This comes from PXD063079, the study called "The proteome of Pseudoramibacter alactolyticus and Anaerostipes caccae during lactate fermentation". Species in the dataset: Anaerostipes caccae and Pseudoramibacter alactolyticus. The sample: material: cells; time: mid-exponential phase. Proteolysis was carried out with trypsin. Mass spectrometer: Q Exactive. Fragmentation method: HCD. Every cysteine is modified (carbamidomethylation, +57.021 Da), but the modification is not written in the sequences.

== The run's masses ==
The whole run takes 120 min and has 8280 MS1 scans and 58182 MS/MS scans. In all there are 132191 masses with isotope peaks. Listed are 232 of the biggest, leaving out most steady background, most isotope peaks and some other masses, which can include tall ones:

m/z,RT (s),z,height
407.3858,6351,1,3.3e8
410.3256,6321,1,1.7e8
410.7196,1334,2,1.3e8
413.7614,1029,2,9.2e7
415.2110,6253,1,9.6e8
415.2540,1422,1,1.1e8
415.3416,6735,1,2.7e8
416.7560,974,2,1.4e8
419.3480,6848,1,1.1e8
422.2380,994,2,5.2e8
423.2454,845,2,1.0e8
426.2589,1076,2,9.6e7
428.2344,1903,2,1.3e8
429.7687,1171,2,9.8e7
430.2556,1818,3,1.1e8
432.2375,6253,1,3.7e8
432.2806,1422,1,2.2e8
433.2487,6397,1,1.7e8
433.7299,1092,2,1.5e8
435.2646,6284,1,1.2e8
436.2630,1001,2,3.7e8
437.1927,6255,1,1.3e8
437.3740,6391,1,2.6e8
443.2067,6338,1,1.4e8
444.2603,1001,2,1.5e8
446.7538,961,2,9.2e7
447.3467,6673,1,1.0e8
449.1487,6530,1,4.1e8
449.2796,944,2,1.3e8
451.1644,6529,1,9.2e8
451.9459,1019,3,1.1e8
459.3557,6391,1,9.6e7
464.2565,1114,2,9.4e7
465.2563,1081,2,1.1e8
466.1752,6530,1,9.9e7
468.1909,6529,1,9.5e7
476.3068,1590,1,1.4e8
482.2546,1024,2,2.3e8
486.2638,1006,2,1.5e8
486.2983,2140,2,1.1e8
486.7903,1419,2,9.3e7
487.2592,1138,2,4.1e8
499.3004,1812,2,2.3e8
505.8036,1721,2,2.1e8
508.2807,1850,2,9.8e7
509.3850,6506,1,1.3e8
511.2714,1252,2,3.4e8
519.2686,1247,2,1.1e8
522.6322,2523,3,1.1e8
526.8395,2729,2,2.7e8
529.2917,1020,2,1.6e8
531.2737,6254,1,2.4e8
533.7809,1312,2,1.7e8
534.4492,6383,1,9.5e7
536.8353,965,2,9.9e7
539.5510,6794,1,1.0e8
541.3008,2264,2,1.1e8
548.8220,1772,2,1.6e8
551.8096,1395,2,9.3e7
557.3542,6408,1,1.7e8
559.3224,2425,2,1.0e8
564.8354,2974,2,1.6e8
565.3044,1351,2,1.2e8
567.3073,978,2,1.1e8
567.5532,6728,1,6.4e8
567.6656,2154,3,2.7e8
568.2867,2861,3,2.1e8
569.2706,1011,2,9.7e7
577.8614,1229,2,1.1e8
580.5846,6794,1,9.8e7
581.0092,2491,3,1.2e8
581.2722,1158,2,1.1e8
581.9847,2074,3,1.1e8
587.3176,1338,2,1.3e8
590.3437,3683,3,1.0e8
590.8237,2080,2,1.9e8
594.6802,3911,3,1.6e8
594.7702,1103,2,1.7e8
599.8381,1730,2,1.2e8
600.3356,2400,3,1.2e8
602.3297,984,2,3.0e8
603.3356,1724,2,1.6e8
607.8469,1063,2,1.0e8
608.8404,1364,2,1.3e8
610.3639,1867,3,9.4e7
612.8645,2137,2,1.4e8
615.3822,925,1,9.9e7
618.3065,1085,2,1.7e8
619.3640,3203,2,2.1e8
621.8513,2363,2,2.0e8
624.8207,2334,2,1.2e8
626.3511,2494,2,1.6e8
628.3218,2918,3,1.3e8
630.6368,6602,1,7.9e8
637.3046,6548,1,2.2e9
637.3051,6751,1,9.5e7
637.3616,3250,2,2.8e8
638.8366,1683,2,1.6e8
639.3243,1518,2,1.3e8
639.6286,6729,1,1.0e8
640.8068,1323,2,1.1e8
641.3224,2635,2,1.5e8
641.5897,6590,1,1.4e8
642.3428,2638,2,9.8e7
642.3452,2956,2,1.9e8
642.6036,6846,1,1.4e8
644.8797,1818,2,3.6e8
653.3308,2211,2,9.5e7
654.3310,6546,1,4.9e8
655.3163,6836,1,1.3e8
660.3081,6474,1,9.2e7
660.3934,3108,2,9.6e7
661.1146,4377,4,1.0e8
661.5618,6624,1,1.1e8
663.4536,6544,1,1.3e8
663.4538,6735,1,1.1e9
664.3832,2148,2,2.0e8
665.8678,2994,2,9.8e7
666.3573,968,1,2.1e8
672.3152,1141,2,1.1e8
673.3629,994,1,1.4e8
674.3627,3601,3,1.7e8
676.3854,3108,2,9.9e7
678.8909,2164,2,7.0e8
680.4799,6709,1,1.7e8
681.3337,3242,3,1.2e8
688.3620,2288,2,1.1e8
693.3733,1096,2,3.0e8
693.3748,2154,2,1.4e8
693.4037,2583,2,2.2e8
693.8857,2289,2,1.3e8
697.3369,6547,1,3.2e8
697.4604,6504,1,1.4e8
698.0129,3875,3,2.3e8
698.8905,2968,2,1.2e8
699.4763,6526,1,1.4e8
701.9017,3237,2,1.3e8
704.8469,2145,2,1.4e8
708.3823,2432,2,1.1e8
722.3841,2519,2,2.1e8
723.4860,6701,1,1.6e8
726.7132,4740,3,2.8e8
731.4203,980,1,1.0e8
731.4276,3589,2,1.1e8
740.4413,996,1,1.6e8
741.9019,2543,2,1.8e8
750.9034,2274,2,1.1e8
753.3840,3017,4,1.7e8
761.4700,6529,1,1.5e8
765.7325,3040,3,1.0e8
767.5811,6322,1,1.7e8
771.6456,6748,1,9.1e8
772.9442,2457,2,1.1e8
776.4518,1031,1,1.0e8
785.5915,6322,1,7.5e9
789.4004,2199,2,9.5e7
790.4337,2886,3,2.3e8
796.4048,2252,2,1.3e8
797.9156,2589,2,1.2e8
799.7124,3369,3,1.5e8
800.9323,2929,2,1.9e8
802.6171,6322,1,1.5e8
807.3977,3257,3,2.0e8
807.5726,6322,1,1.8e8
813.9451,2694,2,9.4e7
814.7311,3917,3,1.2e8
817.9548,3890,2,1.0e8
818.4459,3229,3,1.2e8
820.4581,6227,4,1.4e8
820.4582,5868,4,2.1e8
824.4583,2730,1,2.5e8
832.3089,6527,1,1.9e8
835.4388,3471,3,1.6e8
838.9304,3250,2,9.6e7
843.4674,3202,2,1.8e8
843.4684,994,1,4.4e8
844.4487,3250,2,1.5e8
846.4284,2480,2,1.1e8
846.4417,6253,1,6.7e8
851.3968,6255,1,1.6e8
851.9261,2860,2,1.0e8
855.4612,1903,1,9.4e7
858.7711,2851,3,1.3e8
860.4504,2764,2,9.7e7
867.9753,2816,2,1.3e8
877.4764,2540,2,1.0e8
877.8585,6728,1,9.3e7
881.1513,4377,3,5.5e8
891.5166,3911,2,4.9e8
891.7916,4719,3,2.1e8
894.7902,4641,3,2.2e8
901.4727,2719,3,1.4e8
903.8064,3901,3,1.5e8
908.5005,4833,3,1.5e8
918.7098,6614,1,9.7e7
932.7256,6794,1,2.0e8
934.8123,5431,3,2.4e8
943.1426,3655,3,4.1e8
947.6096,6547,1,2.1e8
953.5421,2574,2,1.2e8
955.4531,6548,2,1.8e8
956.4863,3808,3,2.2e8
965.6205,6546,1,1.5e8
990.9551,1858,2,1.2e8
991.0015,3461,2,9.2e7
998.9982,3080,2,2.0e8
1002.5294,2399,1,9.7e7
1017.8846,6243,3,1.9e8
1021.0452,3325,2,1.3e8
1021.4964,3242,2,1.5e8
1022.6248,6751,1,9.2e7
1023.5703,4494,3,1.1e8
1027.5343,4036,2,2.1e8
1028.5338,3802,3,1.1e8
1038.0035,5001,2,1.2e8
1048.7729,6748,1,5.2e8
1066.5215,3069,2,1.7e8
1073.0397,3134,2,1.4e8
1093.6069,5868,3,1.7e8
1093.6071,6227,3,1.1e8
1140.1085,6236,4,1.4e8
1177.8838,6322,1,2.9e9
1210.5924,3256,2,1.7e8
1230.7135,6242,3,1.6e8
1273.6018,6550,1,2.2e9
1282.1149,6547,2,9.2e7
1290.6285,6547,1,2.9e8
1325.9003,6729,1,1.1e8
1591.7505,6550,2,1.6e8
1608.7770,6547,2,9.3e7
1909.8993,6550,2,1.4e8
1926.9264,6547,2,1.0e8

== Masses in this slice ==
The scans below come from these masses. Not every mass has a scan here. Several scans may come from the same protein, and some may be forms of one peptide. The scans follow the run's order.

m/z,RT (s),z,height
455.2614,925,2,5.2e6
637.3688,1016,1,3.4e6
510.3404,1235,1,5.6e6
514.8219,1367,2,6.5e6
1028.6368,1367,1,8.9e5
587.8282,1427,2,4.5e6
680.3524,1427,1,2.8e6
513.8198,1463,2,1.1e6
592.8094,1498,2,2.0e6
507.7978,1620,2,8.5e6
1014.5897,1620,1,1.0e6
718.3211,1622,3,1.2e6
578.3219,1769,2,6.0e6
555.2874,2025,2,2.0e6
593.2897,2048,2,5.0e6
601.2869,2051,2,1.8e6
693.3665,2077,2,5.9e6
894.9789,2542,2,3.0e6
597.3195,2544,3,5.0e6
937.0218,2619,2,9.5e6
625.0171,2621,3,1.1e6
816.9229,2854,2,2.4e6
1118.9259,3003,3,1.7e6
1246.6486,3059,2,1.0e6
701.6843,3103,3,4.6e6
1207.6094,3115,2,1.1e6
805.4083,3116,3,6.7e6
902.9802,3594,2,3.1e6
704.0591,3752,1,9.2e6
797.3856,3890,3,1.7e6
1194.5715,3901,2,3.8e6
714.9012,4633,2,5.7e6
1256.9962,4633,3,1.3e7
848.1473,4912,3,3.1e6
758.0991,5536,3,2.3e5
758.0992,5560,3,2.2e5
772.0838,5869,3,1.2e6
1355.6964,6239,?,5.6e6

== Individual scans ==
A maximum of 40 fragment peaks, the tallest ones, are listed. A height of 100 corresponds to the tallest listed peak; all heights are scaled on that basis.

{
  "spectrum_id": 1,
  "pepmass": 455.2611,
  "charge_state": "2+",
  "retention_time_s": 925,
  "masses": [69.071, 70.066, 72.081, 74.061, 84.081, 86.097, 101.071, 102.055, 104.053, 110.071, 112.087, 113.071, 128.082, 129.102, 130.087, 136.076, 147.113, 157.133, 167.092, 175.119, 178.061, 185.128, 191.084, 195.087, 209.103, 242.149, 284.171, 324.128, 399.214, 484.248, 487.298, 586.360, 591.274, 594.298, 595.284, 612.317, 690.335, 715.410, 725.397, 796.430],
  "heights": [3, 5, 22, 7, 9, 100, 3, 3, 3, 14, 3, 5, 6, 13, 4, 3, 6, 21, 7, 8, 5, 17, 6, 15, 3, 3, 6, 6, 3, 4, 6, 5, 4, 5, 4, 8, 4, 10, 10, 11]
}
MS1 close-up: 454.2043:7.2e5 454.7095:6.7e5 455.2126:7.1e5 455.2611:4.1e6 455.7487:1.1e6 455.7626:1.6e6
Top hit: IAIQEAHK (99%)
Labelled peaks:
147.113 y(1) +K
284.171 y(2) +H
484.248 y(4) +EA
725.397 y(6) +IQ
796.430 y(7) +A
185.128 b(2) +IA
129.102 y(1)-H2O
130.087 y(1)-NH3
594.298 y(5)-H2O
595.284 y(5)-NH3
157.133 a(2)
209.103 int(AH)
242.149 int(IQ)
84.081 immonium K-NH3
86.097 immonium L/I
101.071 immonium Q
102.055 immonium E
110.071 immonium H

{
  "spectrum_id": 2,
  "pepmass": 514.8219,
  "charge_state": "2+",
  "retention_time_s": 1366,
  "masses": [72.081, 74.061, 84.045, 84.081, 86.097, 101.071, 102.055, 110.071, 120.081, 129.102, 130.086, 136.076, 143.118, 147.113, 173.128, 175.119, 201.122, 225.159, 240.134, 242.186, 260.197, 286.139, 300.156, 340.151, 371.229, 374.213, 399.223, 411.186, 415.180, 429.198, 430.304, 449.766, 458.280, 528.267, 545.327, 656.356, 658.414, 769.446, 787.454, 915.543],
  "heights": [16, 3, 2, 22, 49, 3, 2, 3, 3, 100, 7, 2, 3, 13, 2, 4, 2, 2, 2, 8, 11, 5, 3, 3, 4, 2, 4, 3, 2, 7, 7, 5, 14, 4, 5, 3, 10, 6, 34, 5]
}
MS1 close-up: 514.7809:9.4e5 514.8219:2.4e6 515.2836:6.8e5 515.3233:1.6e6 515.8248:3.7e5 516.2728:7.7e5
Top hit: IKEIDAVLK (99%)
Labelled peaks:
147.113 y(1) +K
260.197 y(2) +L
430.304 y(4) +AV
545.327 y(5) +D
658.414 y(6) +I
787.454 y(7) +E
915.543 y(8) +K
458.280 y(8)++
242.186 b(2) +IK
371.229 b(3) +E
769.446 b(7)
129.102 y(1)-H2O
130.086 y(1)-NH3
449.766 y(8)-NH3++
225.159 b(2)-NH3
286.139 int(DAV)
300.156 int(IDA)
399.223 int(IDAV)
429.198 int(EIDA)
72.081 immonium V
84.045 immonium E-H2O
84.081 immonium K-NH3
86.097 immonium L/I
102.055 immonium E

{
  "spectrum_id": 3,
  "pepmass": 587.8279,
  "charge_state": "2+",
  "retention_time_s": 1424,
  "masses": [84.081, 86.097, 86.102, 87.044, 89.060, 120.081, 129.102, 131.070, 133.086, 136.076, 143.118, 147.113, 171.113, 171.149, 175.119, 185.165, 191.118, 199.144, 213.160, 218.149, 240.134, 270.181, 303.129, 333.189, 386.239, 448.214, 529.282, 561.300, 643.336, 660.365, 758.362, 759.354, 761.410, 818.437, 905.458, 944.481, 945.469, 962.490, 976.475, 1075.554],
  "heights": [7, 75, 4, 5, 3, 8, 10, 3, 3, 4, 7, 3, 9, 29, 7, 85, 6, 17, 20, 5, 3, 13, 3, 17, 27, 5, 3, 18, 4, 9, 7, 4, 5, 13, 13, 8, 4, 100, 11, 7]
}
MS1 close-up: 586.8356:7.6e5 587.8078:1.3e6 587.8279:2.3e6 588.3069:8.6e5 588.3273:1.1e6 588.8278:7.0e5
Top hit: VIGSGTVLDSAR (99%)
Labelled peaks:
175.119 y(1) +R
333.189 y(3) +SA
448.214 y(4) +D
561.300 y(5) +L
660.365 y(6) +V
761.410 y(7) +T
818.437 y(8) +G
905.458 y(9) +S
962.490 y(10) +G
213.160 b(2) +VI
270.181 b(3) +G
643.336 y(6)-NH3
944.481 y(10)-H2O
945.469 y(10)-NH3
529.282 y(11)-H2O++
185.165 a(2)
143.118 int(IG-CO)
171.113 int(IG)
303.129 int(GSGT)
86.097 immonium L/I

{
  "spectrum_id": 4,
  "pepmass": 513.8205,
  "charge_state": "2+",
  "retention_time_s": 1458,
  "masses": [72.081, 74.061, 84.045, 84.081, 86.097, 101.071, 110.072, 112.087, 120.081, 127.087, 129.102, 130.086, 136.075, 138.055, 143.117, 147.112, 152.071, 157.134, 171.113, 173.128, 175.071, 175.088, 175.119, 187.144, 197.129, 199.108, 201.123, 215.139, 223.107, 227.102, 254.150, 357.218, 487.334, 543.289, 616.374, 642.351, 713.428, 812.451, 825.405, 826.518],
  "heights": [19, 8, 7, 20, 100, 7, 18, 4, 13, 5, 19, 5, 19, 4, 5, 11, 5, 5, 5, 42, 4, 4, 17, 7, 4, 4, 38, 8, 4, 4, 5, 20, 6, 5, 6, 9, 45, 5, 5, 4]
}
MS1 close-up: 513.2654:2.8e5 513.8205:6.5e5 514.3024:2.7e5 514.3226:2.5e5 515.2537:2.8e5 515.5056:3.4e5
Top hit: SIIPEIAKR (98%)
Labelled peaks:
175.119 y(1) +R
487.334 y(4) +IAK
616.374 y(5) +E
713.428 y(6) +P
357.218 y(6)++
826.518 y(7) +I
201.123 b(2) +SI
173.128 a(2)
199.108 int(PE-CO)
227.102 int(PE)
84.045 immonium E-H2O
84.081 immonium K-NH3
86.097 immonium L/I
112.087 immonium R-NH3

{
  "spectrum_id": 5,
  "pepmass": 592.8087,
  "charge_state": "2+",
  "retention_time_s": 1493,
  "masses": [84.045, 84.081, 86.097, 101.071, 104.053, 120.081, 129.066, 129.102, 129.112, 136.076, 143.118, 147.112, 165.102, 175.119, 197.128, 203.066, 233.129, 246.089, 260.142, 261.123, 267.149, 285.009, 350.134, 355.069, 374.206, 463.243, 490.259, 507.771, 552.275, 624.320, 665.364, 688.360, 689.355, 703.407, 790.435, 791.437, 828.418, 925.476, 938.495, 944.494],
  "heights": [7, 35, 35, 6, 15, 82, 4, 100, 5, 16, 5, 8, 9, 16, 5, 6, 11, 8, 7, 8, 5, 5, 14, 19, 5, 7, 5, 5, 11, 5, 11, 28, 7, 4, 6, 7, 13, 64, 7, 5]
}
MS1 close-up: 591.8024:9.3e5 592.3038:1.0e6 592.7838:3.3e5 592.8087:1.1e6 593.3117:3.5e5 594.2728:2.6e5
Top hit: MKPYIFTER (85%) / none of these (15%)
Labelled peaks:
175.119 y(1) +R
552.275 y(4) +FTE
665.364 y(5) +I
828.418 y(6) +Y
925.476 y(7) +P
463.243 y(7)++
260.142 b(2) +MK
233.129 int(PY-CO)
261.123 int(PY)
374.206 int(PYI)
84.045 immonium E-H2O
84.081 immonium K-NH3
86.097 immonium L/I
104.053 immonium M
120.081 immonium F
129.112 immonium R
136.076 immonium Y

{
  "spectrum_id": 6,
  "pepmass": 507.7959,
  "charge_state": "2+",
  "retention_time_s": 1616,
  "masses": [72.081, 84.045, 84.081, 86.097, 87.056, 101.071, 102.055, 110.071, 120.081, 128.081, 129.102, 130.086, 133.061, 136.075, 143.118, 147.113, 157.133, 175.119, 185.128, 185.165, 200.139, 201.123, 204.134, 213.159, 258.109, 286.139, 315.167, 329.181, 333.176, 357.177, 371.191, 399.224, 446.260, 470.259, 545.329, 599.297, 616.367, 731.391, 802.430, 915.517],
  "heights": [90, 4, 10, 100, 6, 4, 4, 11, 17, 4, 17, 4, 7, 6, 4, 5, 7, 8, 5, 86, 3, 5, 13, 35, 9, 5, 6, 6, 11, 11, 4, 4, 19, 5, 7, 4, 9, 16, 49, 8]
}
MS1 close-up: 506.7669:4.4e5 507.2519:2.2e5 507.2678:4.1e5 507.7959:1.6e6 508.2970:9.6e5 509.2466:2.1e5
Top hit: VLADAVLEGK (99%)
Labelled peaks:
147.113 y(1) +K
204.134 y(2) +G
333.176 y(3) +E
446.260 y(4) +L
545.329 y(5) +V
616.367 y(6) +A
731.391 y(7) +D
802.430 y(8) +A
915.517 y(9) +L
213.159 b(2) +VL
399.224 b(4) +AD
470.259 b(5) +A
129.102 y(1)-H2O
130.086 y(1)-NH3
315.167 y(3)-H2O
185.165 a(2)
157.133 int(LA-CO)
185.128 int(LA)
258.109 int(ADA)
286.139 int(DAV)
357.177 int(ADAV)
371.191 int(LADA)
72.081 immonium V
84.045 immonium E-H2O
84.081 immonium K-NH3
86.097 immonium L/I
102.055 immonium E

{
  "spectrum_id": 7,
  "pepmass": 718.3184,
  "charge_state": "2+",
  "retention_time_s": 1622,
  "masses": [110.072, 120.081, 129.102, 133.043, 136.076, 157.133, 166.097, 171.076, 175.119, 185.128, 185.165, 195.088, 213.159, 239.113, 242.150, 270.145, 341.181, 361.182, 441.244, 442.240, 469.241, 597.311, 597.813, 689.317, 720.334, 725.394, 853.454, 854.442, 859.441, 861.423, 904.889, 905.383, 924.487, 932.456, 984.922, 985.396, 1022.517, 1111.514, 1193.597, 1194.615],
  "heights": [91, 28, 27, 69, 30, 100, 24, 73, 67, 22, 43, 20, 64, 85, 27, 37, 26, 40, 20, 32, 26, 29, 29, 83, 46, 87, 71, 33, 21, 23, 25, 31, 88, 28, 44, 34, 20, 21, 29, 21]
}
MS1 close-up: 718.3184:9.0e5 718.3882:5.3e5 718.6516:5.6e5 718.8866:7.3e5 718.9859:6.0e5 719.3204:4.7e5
Top hit: unidentified

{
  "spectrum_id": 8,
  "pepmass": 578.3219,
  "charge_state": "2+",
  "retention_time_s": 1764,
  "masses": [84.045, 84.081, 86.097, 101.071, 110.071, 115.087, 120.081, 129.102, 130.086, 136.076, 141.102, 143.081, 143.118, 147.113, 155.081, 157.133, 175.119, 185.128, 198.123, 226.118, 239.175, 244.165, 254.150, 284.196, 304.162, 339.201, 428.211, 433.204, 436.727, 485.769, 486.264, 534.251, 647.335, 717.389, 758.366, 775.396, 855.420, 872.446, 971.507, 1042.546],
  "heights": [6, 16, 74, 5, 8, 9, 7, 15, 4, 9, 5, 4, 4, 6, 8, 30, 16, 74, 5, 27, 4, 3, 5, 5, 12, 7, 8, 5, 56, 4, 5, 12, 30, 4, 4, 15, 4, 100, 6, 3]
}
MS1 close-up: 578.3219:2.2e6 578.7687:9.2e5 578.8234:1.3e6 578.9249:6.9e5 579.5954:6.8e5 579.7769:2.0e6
Top hit: LAVPQLTEER (99%)
Labelled peaks:
175.119 y(1) +R
304.162 y(2) +E
433.204 y(3) +E
534.251 y(4) +T
647.335 y(5) +L
775.396 y(6) +Q
872.446 y(7) +P
436.727 y(7)++
971.507 y(8) +V
486.264 y(8)++
1042.546 y(9) +A
185.128 b(2) +LA
284.196 b(3) +V
758.366 y(6)-NH3
855.420 y(7)-NH3
428.211 y(7)-NH3++
157.133 a(2)
198.123 int(PQ-CO)
226.118 int(PQ)
339.201 int(PQL)
84.045 immonium E-H2O
86.097 immonium L/I
101.071 immonium Q

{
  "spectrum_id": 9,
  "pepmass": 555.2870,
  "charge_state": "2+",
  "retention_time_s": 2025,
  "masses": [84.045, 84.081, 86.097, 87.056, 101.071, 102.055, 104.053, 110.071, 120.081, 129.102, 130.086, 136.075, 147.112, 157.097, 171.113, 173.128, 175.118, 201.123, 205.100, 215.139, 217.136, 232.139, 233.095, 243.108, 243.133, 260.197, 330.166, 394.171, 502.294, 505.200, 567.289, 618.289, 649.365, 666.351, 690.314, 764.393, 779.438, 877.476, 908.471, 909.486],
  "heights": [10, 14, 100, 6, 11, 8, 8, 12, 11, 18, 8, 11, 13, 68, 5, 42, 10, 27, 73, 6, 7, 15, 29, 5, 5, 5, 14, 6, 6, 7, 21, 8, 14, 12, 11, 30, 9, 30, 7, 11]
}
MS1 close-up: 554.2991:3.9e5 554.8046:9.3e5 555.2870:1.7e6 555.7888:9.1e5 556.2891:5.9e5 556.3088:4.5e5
Top hit: TMIDFNQIK (99%)
Labelled peaks:
147.112 y(1) +K
260.197 y(2) +I
502.294 y(4) +NQ
649.365 y(5) +F
764.393 y(6) +D
877.476 y(7) +I
233.095 b(2) +TM
129.102 y(1)-H2O
130.086 y(1)-NH3
205.100 a(2)
243.108 int(NQ)
505.200 int(DFNQ)
84.045 immonium Q-NH3
84.081 immonium K-NH3
86.097 immonium L/I
87.056 immonium N
101.071 immonium Q
104.053 immonium M
120.081 immonium F

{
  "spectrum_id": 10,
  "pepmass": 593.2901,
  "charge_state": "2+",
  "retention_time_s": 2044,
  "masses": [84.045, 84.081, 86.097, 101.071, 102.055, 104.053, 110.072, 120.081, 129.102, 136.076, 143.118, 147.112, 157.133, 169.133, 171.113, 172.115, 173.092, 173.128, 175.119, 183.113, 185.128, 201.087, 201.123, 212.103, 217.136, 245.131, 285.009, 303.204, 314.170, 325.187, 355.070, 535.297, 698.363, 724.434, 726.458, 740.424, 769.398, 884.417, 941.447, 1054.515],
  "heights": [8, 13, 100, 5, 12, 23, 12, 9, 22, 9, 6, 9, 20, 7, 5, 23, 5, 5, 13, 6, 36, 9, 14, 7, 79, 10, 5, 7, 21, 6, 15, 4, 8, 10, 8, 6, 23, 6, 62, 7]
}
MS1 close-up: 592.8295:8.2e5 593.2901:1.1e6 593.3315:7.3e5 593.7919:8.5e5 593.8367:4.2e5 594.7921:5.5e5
Top hit: MIGDAYNFVR (99%)
Labelled peaks:
175.119 y(1) +R
535.297 y(4) +NFV
698.363 y(5) +Y
769.398 y(6) +A
884.417 y(7) +D
941.447 y(8) +G
245.131 b(2) +MI
217.136 a(2)
143.118 int(IG-CO)
171.113 int(IG)
86.097 immonium L/I
104.053 immonium M
120.081 immonium F
136.076 immonium Y

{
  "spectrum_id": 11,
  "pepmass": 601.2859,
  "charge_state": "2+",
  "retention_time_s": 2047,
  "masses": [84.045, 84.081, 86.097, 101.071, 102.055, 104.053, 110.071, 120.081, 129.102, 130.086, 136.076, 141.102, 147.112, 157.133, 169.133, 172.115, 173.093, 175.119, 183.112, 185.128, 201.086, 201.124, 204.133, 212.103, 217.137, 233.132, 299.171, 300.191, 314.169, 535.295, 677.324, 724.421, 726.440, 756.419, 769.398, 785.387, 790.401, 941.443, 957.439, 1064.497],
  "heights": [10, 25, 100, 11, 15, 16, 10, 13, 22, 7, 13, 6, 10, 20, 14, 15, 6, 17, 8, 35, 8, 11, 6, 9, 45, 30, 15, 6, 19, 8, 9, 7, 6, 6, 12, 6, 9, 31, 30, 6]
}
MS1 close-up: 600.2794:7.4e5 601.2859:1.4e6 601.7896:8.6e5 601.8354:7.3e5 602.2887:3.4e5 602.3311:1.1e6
Against scan 10, the neutral mass is about 15.99 Da heavier. Shared peaks include scan 10's y(1), y(4), y(6) and y(8).
Top hit: M[Oxidation]IGDAYNFVR (90%)
Labelled peaks:
175.119 y(1) +R
535.295 y(4) +NFV
769.398 y(6) +AY
941.443 y(8) +GD
233.132 a(2)
86.097 immonium L/I
104.053 immonium M
120.081 immonium F
136.076 immonium Y

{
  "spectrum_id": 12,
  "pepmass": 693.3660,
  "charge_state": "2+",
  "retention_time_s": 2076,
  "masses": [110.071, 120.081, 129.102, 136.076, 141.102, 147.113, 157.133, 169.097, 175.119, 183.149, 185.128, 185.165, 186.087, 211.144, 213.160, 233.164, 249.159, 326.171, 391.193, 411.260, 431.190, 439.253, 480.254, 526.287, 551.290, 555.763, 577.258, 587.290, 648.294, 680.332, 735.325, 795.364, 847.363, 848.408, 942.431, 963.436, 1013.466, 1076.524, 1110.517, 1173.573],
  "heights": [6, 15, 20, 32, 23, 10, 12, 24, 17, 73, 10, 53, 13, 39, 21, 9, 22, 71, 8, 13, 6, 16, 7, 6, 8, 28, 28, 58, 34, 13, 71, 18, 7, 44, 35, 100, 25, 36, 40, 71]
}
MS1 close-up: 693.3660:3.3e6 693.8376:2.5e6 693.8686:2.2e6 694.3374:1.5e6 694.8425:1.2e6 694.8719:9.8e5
Top hit: VLPLDLSAGESER (99%)
Labelled peaks:
175.119 y(1) +R
391.193 y(3) +SE
577.258 y(5) +GE
648.294 y(6) +A
735.325 y(7) +S
848.408 y(8) +L
963.436 y(9) +D
1076.524 y(10) +L
1173.573 y(11) +P
587.290 y(11)++
213.160 b(2) +VL
185.165 a(2)
183.149 int(LP-CO)
211.144 int(LP)
326.171 int(PLD)
439.253 int(LPLD)
526.287 int(PLDLS)
Another precursor seems to contribute: LYPAFDEAYAAR (2+), giving y(4) 480.254, y(5) 551.290, y(6) 680.332, y(7) 795.364, y(8) 942.431, y(9) 1013.466, y(10) 1110.517

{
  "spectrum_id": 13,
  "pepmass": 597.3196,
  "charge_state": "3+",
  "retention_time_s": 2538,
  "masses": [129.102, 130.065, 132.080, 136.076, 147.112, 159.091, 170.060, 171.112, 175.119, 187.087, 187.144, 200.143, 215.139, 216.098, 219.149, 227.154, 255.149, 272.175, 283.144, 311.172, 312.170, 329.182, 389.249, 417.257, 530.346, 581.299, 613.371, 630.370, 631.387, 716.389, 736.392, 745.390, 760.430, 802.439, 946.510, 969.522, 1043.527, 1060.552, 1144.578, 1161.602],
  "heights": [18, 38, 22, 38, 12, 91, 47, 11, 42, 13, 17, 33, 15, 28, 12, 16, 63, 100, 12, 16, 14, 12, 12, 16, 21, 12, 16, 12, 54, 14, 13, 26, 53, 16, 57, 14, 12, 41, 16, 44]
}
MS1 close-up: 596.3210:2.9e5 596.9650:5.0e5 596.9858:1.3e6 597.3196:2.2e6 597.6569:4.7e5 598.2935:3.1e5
Top hit: WLGGTLTNWETINKR via the M+1 peak (99%)
Labelled peaks:
175.119 y(1) +R
417.257 y(3) +NK
530.346 y(4) +I
631.387 y(5) +T
760.430 y(6) +E
946.510 y(7) +W
1060.552 y(8) +N
1161.602 y(9) +T
581.299 y(9)++
745.390 y(13)++
613.371 y(5)-H2O
1043.527 y(8)-NH3
1144.578 y(9)-NH3
736.392 y(13)-H2O++
272.175 a(2)
171.112 int(LG)
187.144 int(TL-CO)
215.139 int(TL)
216.098 int(TN)
311.172 int(LTN-H2O)
329.182 int(LTN)
159.091 immonium W

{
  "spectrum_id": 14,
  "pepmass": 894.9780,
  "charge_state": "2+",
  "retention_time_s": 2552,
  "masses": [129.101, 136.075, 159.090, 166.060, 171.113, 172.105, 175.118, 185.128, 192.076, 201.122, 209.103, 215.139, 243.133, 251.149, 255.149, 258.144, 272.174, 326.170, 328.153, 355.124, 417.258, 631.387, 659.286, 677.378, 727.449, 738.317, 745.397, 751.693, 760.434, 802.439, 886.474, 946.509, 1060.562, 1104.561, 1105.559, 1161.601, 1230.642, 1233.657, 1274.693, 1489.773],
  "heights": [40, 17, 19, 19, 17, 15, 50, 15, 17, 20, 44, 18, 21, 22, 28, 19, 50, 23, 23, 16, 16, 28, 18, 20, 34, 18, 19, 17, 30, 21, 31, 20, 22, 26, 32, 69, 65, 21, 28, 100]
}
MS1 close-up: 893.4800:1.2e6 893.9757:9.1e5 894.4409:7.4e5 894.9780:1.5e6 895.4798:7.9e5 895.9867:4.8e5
Top hit: WLGGTLTNWETINKR (99%)
Labelled peaks:
175.118 y(1) +R
417.258 y(3) +NK
631.387 y(5) +TI
760.434 y(6) +E
946.509 y(7) +W
1060.562 y(8) +N
1161.601 y(9) +T
1274.693 y(10) +L
1489.773 y(13) +GGT
745.397 y(13)++
272.174 a(2)
886.474 p-NH3++
171.113 int(LG)
215.139 int(TL)
159.090 immonium W

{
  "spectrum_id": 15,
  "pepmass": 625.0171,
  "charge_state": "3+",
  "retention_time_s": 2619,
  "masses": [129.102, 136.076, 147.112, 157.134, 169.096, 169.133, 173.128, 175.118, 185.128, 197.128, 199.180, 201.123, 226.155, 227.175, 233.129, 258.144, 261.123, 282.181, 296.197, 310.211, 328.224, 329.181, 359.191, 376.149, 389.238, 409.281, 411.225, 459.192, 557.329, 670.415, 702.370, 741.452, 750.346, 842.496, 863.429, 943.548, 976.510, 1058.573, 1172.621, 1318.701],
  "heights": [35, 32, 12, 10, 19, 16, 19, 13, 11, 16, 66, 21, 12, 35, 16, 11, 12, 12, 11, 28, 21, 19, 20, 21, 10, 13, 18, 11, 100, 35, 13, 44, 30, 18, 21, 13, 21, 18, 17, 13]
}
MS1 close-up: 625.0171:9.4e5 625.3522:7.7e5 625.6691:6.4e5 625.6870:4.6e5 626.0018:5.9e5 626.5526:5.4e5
Top hit: LITVQPYDTTALPAIEK (99%)
Labelled peaks:
147.112 y(1) +K
389.238 y(3) +IE
557.329 y(5) +PA
670.415 y(6) +L
741.452 y(7) +A
842.496 y(8) +T
943.548 y(9) +T
1058.573 y(10) +D
1318.701 y(12) +PY
227.175 b(2) +LI
328.224 b(3) +T
129.102 y(1)-H2O
258.144 y(2)-H2O
310.211 b(3)-H2O
409.281 b(4)-H2O
199.180 a(2)
157.134 int(AL-CO)
169.096 int(PA)
173.128 int(TV-CO)
185.128 int(AL)
201.123 int(TV)
233.129 int(PY-CO)
261.123 int(PY)
282.181 int(ALP)
329.181 int(TVQ)
376.149 int(PYD)
411.225 int(PAIE)
136.076 immonium Y

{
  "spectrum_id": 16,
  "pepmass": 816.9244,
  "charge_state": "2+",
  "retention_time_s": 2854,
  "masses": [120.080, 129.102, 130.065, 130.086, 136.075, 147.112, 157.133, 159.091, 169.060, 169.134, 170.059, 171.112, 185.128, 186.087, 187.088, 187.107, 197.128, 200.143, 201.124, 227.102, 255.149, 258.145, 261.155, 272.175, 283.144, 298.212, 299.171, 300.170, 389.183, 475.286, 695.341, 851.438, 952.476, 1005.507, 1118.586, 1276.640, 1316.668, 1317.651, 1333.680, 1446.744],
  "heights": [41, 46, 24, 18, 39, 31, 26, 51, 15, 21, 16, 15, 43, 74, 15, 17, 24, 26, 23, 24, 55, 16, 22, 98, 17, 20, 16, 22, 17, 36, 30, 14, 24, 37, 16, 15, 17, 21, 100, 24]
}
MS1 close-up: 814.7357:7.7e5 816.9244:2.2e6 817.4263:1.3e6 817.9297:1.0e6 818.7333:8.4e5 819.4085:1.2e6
Against scan 14, the neutral mass is about 156.11 Da lighter. Moved by the same mass: scan 14's y(3) to 261.155 (y(2) here), y(5) to 475.286 (y(4) here), y(9) to 1005.507 (y(8) here), y(10) to 1118.586 (y(9) here), y(13) to 1333.680 (y(12) here).
Top hit: WLGGTLTNWETINK (99%)
Labelled peaks:
147.112 y(1) +K
261.155 y(2) +N
475.286 y(4) +TI
1005.507 y(8)
1118.586 y(9) +L
1276.640 y(11) +GT
1333.680 y(12) +G
1446.744 y(13) +L
300.170 b(2) +WL
129.102 y(1)-H2O
130.086 y(1)-NH3
1316.668 y(12)-NH3
272.175 a(2)
171.112 int(LG)
159.091 immonium W

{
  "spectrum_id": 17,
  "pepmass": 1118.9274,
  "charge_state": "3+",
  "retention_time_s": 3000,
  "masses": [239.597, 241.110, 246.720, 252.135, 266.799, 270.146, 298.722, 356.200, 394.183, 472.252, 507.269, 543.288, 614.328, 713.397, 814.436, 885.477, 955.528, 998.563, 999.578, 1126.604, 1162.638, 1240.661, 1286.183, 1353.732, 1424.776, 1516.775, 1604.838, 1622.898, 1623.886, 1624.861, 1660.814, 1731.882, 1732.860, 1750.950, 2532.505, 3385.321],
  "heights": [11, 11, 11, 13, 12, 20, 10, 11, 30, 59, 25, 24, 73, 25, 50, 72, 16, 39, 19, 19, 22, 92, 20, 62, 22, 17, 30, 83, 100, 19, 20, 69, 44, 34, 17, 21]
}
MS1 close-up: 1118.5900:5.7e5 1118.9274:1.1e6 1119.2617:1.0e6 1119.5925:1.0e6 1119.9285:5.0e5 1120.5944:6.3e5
Top hit: ANAHILDKVTVDYYGAPTAINQLATVAAPEAR via the M+1 peak (99%)
Labelled peaks:
472.252 y(4)
543.288 y(5) +A
614.328 y(6) +A
713.397 y(7) +V
814.436 y(8) +T
885.477 y(9) +A
998.563 y(10) +L
1126.604 y(11) +Q
1240.661 y(12) +N
1353.732 y(13) +I
1424.776 y(14) +A
1622.898 y(16) +PT
1750.950 y(18) +GA
394.183 b(4)
507.269 b(5) +I
1162.638 b(11)
1660.814 b(15)
1731.882 b(16) +A
252.135 int(APT-H2O)
270.146 int(APT)

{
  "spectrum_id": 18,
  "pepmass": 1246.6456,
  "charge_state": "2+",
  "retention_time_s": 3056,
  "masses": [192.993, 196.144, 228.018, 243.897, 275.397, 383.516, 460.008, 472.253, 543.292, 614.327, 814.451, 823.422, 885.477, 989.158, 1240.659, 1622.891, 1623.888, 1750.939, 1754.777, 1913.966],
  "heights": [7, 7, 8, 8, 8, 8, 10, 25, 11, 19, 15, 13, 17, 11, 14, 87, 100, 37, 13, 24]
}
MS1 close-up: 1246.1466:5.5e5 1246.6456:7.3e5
Top hit: VTVDYYGAPTAINQLATVAAPEAR via the M+1 peak (90%)
Labelled peaks:
472.253 y(4)
543.292 y(5) +A
614.327 y(6) +A
814.451 y(8) +TV
885.477 y(9) +A
1240.659 y(12) +NQL
1622.891 y(16)
1750.939 y(18) +GA
1623.888 y(16) iso1

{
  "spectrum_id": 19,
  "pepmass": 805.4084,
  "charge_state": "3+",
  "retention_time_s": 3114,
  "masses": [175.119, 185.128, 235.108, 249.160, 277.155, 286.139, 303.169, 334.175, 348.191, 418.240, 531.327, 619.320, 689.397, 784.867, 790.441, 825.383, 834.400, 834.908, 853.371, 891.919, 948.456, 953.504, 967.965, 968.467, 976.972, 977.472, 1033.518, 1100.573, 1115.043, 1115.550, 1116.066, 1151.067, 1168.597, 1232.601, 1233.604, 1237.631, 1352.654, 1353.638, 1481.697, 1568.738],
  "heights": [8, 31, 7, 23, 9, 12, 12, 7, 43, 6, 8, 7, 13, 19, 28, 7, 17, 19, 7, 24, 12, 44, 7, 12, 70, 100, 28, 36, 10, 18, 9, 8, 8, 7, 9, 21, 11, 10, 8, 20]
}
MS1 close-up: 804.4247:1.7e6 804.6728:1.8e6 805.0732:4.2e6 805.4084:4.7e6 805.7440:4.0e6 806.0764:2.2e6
Top hit: LAYLGLDVSEDHFYTSALATAR via the M+1 peak (99%)
Labelled peaks:
175.119 y(1) +R
418.240 y(4) +ATA
531.327 y(5) +L
689.397 y(7) +SA
790.441 y(8) +T
953.504 y(9) +Y
1100.573 y(10) +F
1237.631 y(11) +H
619.320 y(11)++
1352.654 y(12) +D
1481.697 y(13) +E
1568.738 y(14) +S
784.867 y(14)++
834.400 y(15)++ +V
891.919 y(16)++ +D
948.456 y(17)++ +L
976.972 y(18)++ +G
1033.518 y(19)++ +L
1115.043 y(20)++ +Y
185.128 b(2) +LA
348.191 b(3) +Y
967.965 y(18)-H2O++
968.467 y(18)-NH3++
235.108 int(AY)
249.160 int(YL-CO)
277.155 int(YL)
286.139 int(GLD)
334.175 int(YLG)
834.908 y(15)++ iso1
977.472 y(18)++ iso1
1115.550 y(20)++ iso1

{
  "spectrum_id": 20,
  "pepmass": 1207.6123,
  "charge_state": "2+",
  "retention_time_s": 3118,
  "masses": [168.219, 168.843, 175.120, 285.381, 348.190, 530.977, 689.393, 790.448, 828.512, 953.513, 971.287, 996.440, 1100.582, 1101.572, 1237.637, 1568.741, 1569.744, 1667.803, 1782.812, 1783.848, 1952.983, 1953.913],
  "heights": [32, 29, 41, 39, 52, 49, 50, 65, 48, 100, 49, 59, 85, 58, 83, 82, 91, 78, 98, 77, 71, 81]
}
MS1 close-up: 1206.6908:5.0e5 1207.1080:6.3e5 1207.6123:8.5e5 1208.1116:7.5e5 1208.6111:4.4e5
Top hit: LAYLGLDVSEDHFYTSALATAR via the M+1 peak (90%)
Labelled peaks:
175.120 y(1) +R
689.393 y(7)
790.448 y(8) +T
953.513 y(9) +Y
1100.582 y(10) +F
1237.637 y(11) +H
1568.741 y(14) +SED
1667.803 y(15) +V
1782.812 y(16) +D
348.190 b(3) +LAY
1569.744 y(14) iso1

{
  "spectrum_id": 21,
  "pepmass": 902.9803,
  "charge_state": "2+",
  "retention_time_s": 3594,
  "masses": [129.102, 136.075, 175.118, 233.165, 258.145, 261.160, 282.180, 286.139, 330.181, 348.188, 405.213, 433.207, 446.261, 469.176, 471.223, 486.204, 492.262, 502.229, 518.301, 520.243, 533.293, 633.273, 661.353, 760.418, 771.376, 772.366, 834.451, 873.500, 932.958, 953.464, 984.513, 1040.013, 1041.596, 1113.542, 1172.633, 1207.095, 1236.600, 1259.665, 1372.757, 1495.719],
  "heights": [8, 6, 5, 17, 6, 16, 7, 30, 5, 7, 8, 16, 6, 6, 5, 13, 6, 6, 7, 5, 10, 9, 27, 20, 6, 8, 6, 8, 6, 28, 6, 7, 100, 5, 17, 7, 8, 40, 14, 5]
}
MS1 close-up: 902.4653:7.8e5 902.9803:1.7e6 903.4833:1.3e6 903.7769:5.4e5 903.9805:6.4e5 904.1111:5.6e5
Top hit: GDLFLSMPAIVGASGIEK (99%)
Labelled peaks:
446.261 y(4)
533.293 y(5) +S
661.353 y(7) +GA
760.418 y(8) +V
873.500 y(9) +I
1041.596 y(11) +PA
1172.633 y(12) +M
1259.665 y(13) +S
1372.757 y(14) +L
286.139 b(3) +GDL
433.207 b(4) +F
129.102 y(1)-H2O
258.145 a(3)
405.213 a(4)
233.165 int(LF-CO)
261.160 int(LF)
282.180 int(PAI)

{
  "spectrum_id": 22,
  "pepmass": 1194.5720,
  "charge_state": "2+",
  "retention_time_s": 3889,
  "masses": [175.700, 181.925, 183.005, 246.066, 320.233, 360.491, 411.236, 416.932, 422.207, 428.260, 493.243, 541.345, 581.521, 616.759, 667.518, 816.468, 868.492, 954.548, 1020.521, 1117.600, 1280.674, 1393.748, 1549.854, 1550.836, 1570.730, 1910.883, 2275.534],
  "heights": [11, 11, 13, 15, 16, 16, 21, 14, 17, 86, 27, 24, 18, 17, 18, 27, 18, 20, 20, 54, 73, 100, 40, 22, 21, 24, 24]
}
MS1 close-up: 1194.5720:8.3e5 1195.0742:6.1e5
Top hit: GFICDMDGVIYYGNELLPGVR (90%)
Labelled peaks:
428.260 y(4)
541.345 y(5) +L
954.548 y(9)
1117.600 y(10) +Y
1280.674 y(11) +Y
1393.748 y(12) +I
1549.854 y(14) +GV
411.236 y(4)-NH3

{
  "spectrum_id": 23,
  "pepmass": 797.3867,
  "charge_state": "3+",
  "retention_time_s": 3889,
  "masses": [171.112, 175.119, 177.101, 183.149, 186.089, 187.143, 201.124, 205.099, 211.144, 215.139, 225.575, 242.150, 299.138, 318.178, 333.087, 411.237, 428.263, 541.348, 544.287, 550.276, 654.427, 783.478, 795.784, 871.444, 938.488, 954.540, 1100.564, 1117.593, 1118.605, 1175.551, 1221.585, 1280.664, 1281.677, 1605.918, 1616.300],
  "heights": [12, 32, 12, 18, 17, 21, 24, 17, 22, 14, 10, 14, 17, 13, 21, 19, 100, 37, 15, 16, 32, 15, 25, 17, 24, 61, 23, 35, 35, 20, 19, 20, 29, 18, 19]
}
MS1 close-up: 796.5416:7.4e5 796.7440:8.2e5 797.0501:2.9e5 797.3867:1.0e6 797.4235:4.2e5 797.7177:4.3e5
Top hit: GFICDMDGVIYYGNELLPGVR via the M+2 peak (99%)
Labelled peaks:
175.119 y(1) +R
428.263 y(4) +PGV
541.348 y(5) +L
654.427 y(6) +L
783.478 y(7) +E
954.540 y(9) +GN
1117.593 y(10) +Y
1280.664 y(11) +Y
205.099 b(2) +GF
318.178 b(3) +I
411.237 y(4)-NH3
1100.564 y(10)-NH3
177.101 a(2)
183.149 int(LP-CO)
211.144 int(LP)
1118.605 y(10) iso1
1281.677 y(11) iso1

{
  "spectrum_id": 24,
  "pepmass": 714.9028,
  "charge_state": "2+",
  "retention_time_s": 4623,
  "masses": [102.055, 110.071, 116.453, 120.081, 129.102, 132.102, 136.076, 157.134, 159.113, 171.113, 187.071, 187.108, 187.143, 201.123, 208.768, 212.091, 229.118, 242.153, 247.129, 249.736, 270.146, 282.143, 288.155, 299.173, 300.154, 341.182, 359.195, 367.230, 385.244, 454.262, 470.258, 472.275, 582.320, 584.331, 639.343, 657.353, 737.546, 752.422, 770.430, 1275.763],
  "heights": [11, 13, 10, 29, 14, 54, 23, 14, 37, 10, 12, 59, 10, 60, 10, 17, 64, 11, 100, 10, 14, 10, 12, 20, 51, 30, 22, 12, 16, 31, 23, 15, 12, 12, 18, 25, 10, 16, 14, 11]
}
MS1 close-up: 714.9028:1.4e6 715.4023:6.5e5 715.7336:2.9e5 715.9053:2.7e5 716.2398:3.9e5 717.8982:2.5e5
Top hit: SVTALQGIIDAIDL (99%)
Labelled peaks:
132.102 y(1) +L
247.129 y(2) +D
187.108 b(2) +SV
288.155 b(3) +T
359.195 b(4) +A
472.275 b(5) +L
657.353 b(7) +QG
770.430 b(8) +I
229.118 y(2)-H2O
270.146 b(3)-H2O
341.182 b(4)-H2O
454.262 b(5)-H2O
582.320 b(6)-H2O
639.343 b(7)-H2O
752.422 b(8)-H2O
159.113 a(2)
171.113 int(GI)
187.071 int(DA)
201.123 int(VT)
299.173 int(LQG)
300.154 int(IDA)
385.244 int(VTAL)

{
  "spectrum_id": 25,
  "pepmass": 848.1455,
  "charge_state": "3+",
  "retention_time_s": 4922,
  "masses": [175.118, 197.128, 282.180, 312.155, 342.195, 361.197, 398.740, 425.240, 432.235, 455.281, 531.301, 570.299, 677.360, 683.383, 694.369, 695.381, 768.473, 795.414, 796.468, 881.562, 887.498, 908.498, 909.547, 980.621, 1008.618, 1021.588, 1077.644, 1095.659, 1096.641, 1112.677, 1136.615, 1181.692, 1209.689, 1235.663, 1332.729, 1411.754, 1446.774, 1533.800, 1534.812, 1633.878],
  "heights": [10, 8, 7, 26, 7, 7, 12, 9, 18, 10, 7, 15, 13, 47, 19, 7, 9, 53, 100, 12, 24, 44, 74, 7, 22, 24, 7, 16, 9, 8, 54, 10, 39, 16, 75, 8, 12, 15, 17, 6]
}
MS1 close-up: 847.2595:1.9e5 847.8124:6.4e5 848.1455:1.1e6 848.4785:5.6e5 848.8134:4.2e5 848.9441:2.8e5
Top hit: NRDAILLIVSNPVDILTYVAWR via the M+1 peak (99%)
Labelled peaks:
175.118 y(1) +R
361.197 y(2) +W
432.235 y(3) +A
531.301 y(4) +V
694.369 y(5) +Y
795.414 y(6) +T
908.498 y(7) +L
1021.588 y(8) +I
1136.615 y(9) +D
1235.663 y(10) +V
1332.729 y(11) +P
1446.774 y(12) +N
1533.800 y(13) +S
570.299 b(5)
683.383 b(6) +L
342.195 b(6)++
796.468 b(7) +L
398.740 b(7)++
909.547 b(8) +I
455.281 b(8)++
1008.618 b(9) +V
1095.659 b(10) +S
1209.689 b(11) +N
1077.644 b(10)-H2O
768.473 a(7)
881.562 a(8)
980.621 a(9)
1181.692 a(11)
197.128 int(PV)
312.155 int(PVD)
425.240 int(PVDI)
1534.812 y(13) iso1

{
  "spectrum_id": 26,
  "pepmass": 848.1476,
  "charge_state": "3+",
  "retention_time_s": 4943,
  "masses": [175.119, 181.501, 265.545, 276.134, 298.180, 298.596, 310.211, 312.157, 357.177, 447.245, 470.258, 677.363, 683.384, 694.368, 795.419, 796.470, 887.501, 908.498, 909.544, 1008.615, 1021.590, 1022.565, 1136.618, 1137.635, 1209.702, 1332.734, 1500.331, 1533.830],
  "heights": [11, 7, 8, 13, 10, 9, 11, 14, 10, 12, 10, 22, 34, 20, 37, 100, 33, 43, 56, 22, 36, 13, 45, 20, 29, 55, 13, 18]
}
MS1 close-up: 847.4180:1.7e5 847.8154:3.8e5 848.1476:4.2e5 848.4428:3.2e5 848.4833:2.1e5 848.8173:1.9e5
Top hit: NRDAILLIVSNPVDILTYVAWR via the M+1 peak (99%)
Labelled peaks:
175.119 y(1) +R
694.368 y(5)
795.419 y(6) +T
908.498 y(7) +L
1021.590 y(8) +I
1136.618 y(9) +D
1332.734 y(11) +PV
1533.830 y(13) +SN
683.384 b(6)
796.470 b(7) +L
909.544 b(8) +I
1008.615 b(9) +V
1209.702 b(11) +SN
312.157 int(PVD)

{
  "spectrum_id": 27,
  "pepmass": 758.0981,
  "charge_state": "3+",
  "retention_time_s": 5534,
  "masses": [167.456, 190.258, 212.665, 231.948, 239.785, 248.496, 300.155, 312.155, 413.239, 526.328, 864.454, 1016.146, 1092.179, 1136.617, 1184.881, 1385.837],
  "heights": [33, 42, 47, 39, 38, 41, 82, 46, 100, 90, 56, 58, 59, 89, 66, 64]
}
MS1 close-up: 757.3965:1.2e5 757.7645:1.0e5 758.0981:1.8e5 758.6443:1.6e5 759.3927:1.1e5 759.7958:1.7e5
Top hit: DAILLIVSNPVDILTYVAWR via the M+1 peak (60%) / none of these (40%)
Labelled peaks:
1136.617 y(9)
300.155 b(3) +DAI
413.239 b(4) +L
526.328 b(5) +L
312.155 int(PVD)

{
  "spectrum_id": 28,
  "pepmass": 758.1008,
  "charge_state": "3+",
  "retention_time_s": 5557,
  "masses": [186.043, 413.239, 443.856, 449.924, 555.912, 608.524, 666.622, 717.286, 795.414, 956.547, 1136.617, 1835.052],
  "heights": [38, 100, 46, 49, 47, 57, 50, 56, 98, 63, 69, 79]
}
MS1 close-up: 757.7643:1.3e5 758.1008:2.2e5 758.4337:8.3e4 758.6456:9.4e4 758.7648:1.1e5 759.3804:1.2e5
Top hit: DAILLIVSNPVDILTYVAWR via the M+1 peak (60%) / none of these (40%)
Labelled peaks:
795.414 y(6)
1136.617 y(9) +DIL
413.239 b(4)

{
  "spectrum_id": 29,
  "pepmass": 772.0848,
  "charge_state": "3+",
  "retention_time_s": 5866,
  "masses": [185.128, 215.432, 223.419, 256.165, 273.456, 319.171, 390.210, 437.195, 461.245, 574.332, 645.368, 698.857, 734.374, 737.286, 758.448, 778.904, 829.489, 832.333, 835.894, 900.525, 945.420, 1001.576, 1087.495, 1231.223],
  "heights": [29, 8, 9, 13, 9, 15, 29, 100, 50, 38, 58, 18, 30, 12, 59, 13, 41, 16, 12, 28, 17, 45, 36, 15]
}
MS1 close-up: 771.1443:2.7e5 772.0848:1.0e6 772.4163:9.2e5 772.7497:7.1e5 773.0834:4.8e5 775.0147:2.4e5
Top hit: ALAPDM[Oxidation]TIEELLTAALALAASGR (99%)
Labelled peaks:
319.171 y(3) +SGR
390.210 y(4) +A
461.245 y(5) +A
574.332 y(6) +L
645.368 y(7) +A
758.448 y(8) +L
829.489 y(9) +A
900.525 y(10) +A
1001.576 y(11) +T
185.128 b(2) +AL
256.165 b(3) +A
1087.495 b(10)

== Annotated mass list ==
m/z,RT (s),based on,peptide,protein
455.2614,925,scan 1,IAIQEAHK,rpsB
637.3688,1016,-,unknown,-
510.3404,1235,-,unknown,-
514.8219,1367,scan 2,IKEIDAVLK,frr
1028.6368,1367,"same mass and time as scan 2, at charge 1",IKEIDAVLK,frr
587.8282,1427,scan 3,VIGSGTVLDSAR,ldh
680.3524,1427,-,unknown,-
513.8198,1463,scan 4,SIIPEIAKR,ldh
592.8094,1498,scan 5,MKPYIFTER,rpsB
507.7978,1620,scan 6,VLADAVLEGK,rpsB
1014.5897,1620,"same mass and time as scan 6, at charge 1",VLADAVLEGK,rpsB
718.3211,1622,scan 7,unknown,-
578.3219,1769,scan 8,LAVPQLTEER,frr
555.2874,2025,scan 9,TMIDFNQIK,"Putative HAD hydrolase, TIGR01457 family (E6MJR4)"
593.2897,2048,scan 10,MIGDAYNFVR,rpsB
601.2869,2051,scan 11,M[Oxidation]IGDAYNFVR,rpsB
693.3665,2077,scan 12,VLPLDLSAGESER,ldh
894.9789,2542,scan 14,WLGGTLTNWETINKR,rpsB
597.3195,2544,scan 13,WLGGTLTNWETINKR via the M+1 peak,rpsB
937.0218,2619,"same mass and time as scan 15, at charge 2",LITVQPYDTTALPAIEK,frr
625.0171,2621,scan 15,LITVQPYDTTALPAIEK,frr
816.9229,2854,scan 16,WLGGTLTNWETINK,rpsB
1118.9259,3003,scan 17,ANAHILDKVTVDYYGAPTAINQLATVAAPEAR via the M+1 peak,frr
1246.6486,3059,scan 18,VTVDYYGAPTAINQLATVAAPEAR via the M+1 peak,frr
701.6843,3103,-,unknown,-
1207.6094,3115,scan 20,LAYLGLDVSEDHFYTSALATAR via the M+1 peak,"Putative HAD hydrolase, TIGR01457 family (E6MJR4)"
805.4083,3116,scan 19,LAYLGLDVSEDHFYTSALATAR via the M+1 peak,"Putative HAD hydrolase, TIGR01457 family (E6MJR4)"
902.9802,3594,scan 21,GDLFLSMPAIVGASGIEK,ldh
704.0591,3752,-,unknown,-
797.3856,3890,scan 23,GFICDMDGVIYYGNELLPGVR via the M+2 peak,"Putative HAD hydrolase, TIGR01457 family (E6MJR4)"
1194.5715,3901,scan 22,GFICDMDGVIYYGNELLPGVR,"Putative HAD hydrolase, TIGR01457 family (E6MJR4)"
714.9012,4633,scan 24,SVTALQGIIDAIDL,ldh
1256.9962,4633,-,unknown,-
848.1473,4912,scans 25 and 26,NRDAILLIVSNPVDILTYVAWR via the M+1 peak,ldh
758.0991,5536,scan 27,DAILLIVSNPVDILTYVAWR via the M+1 peak (uncertain),"ldh, if the peptide is right"
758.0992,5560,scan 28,DAILLIVSNPVDILTYVAWR via the M+1 peak (uncertain),"ldh, if the peptide is right"
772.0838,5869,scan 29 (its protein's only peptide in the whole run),ALAPDM[Oxidation]TIEELLTAALALAASGR,ruvA (rests on one peptide)
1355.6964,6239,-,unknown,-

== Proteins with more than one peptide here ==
- Scans 1, 5, 6, 10, 11, 13, 14 and 16: 6 peptides of Small ribosomal subunit protein uS2 (rpsB, E6MFE3). These scans cover residues 44-52, 66-75, 113-127, 188-195 and 233-242 of its 265 residues.
- Scans 2, 8, 15, 17 and 18: 5 peptides of Ribosome-recycling factor (frr, E6MF54). These scans cover residues 32-80, 100-109 and 168-176 of its 185 residues.
- Scans 3, 4, 12, 21, 24, 25 and 26: 6 peptides of L-lactate dehydrogenase (ldh, E6MHG5). These scans cover residues 104-134, 143-154, 270-300 and 304-317 of its 317 residues. Scans 27 and 28 may belong here too.
- Scans 9, 19, 20, 22 and 23: 3 peptides of Putative HAD hydrolase, TIGR01457 family (HMP0721_2249, E6MJR4). These scans cover residues 2-31 and 62-83 of its 266 residues.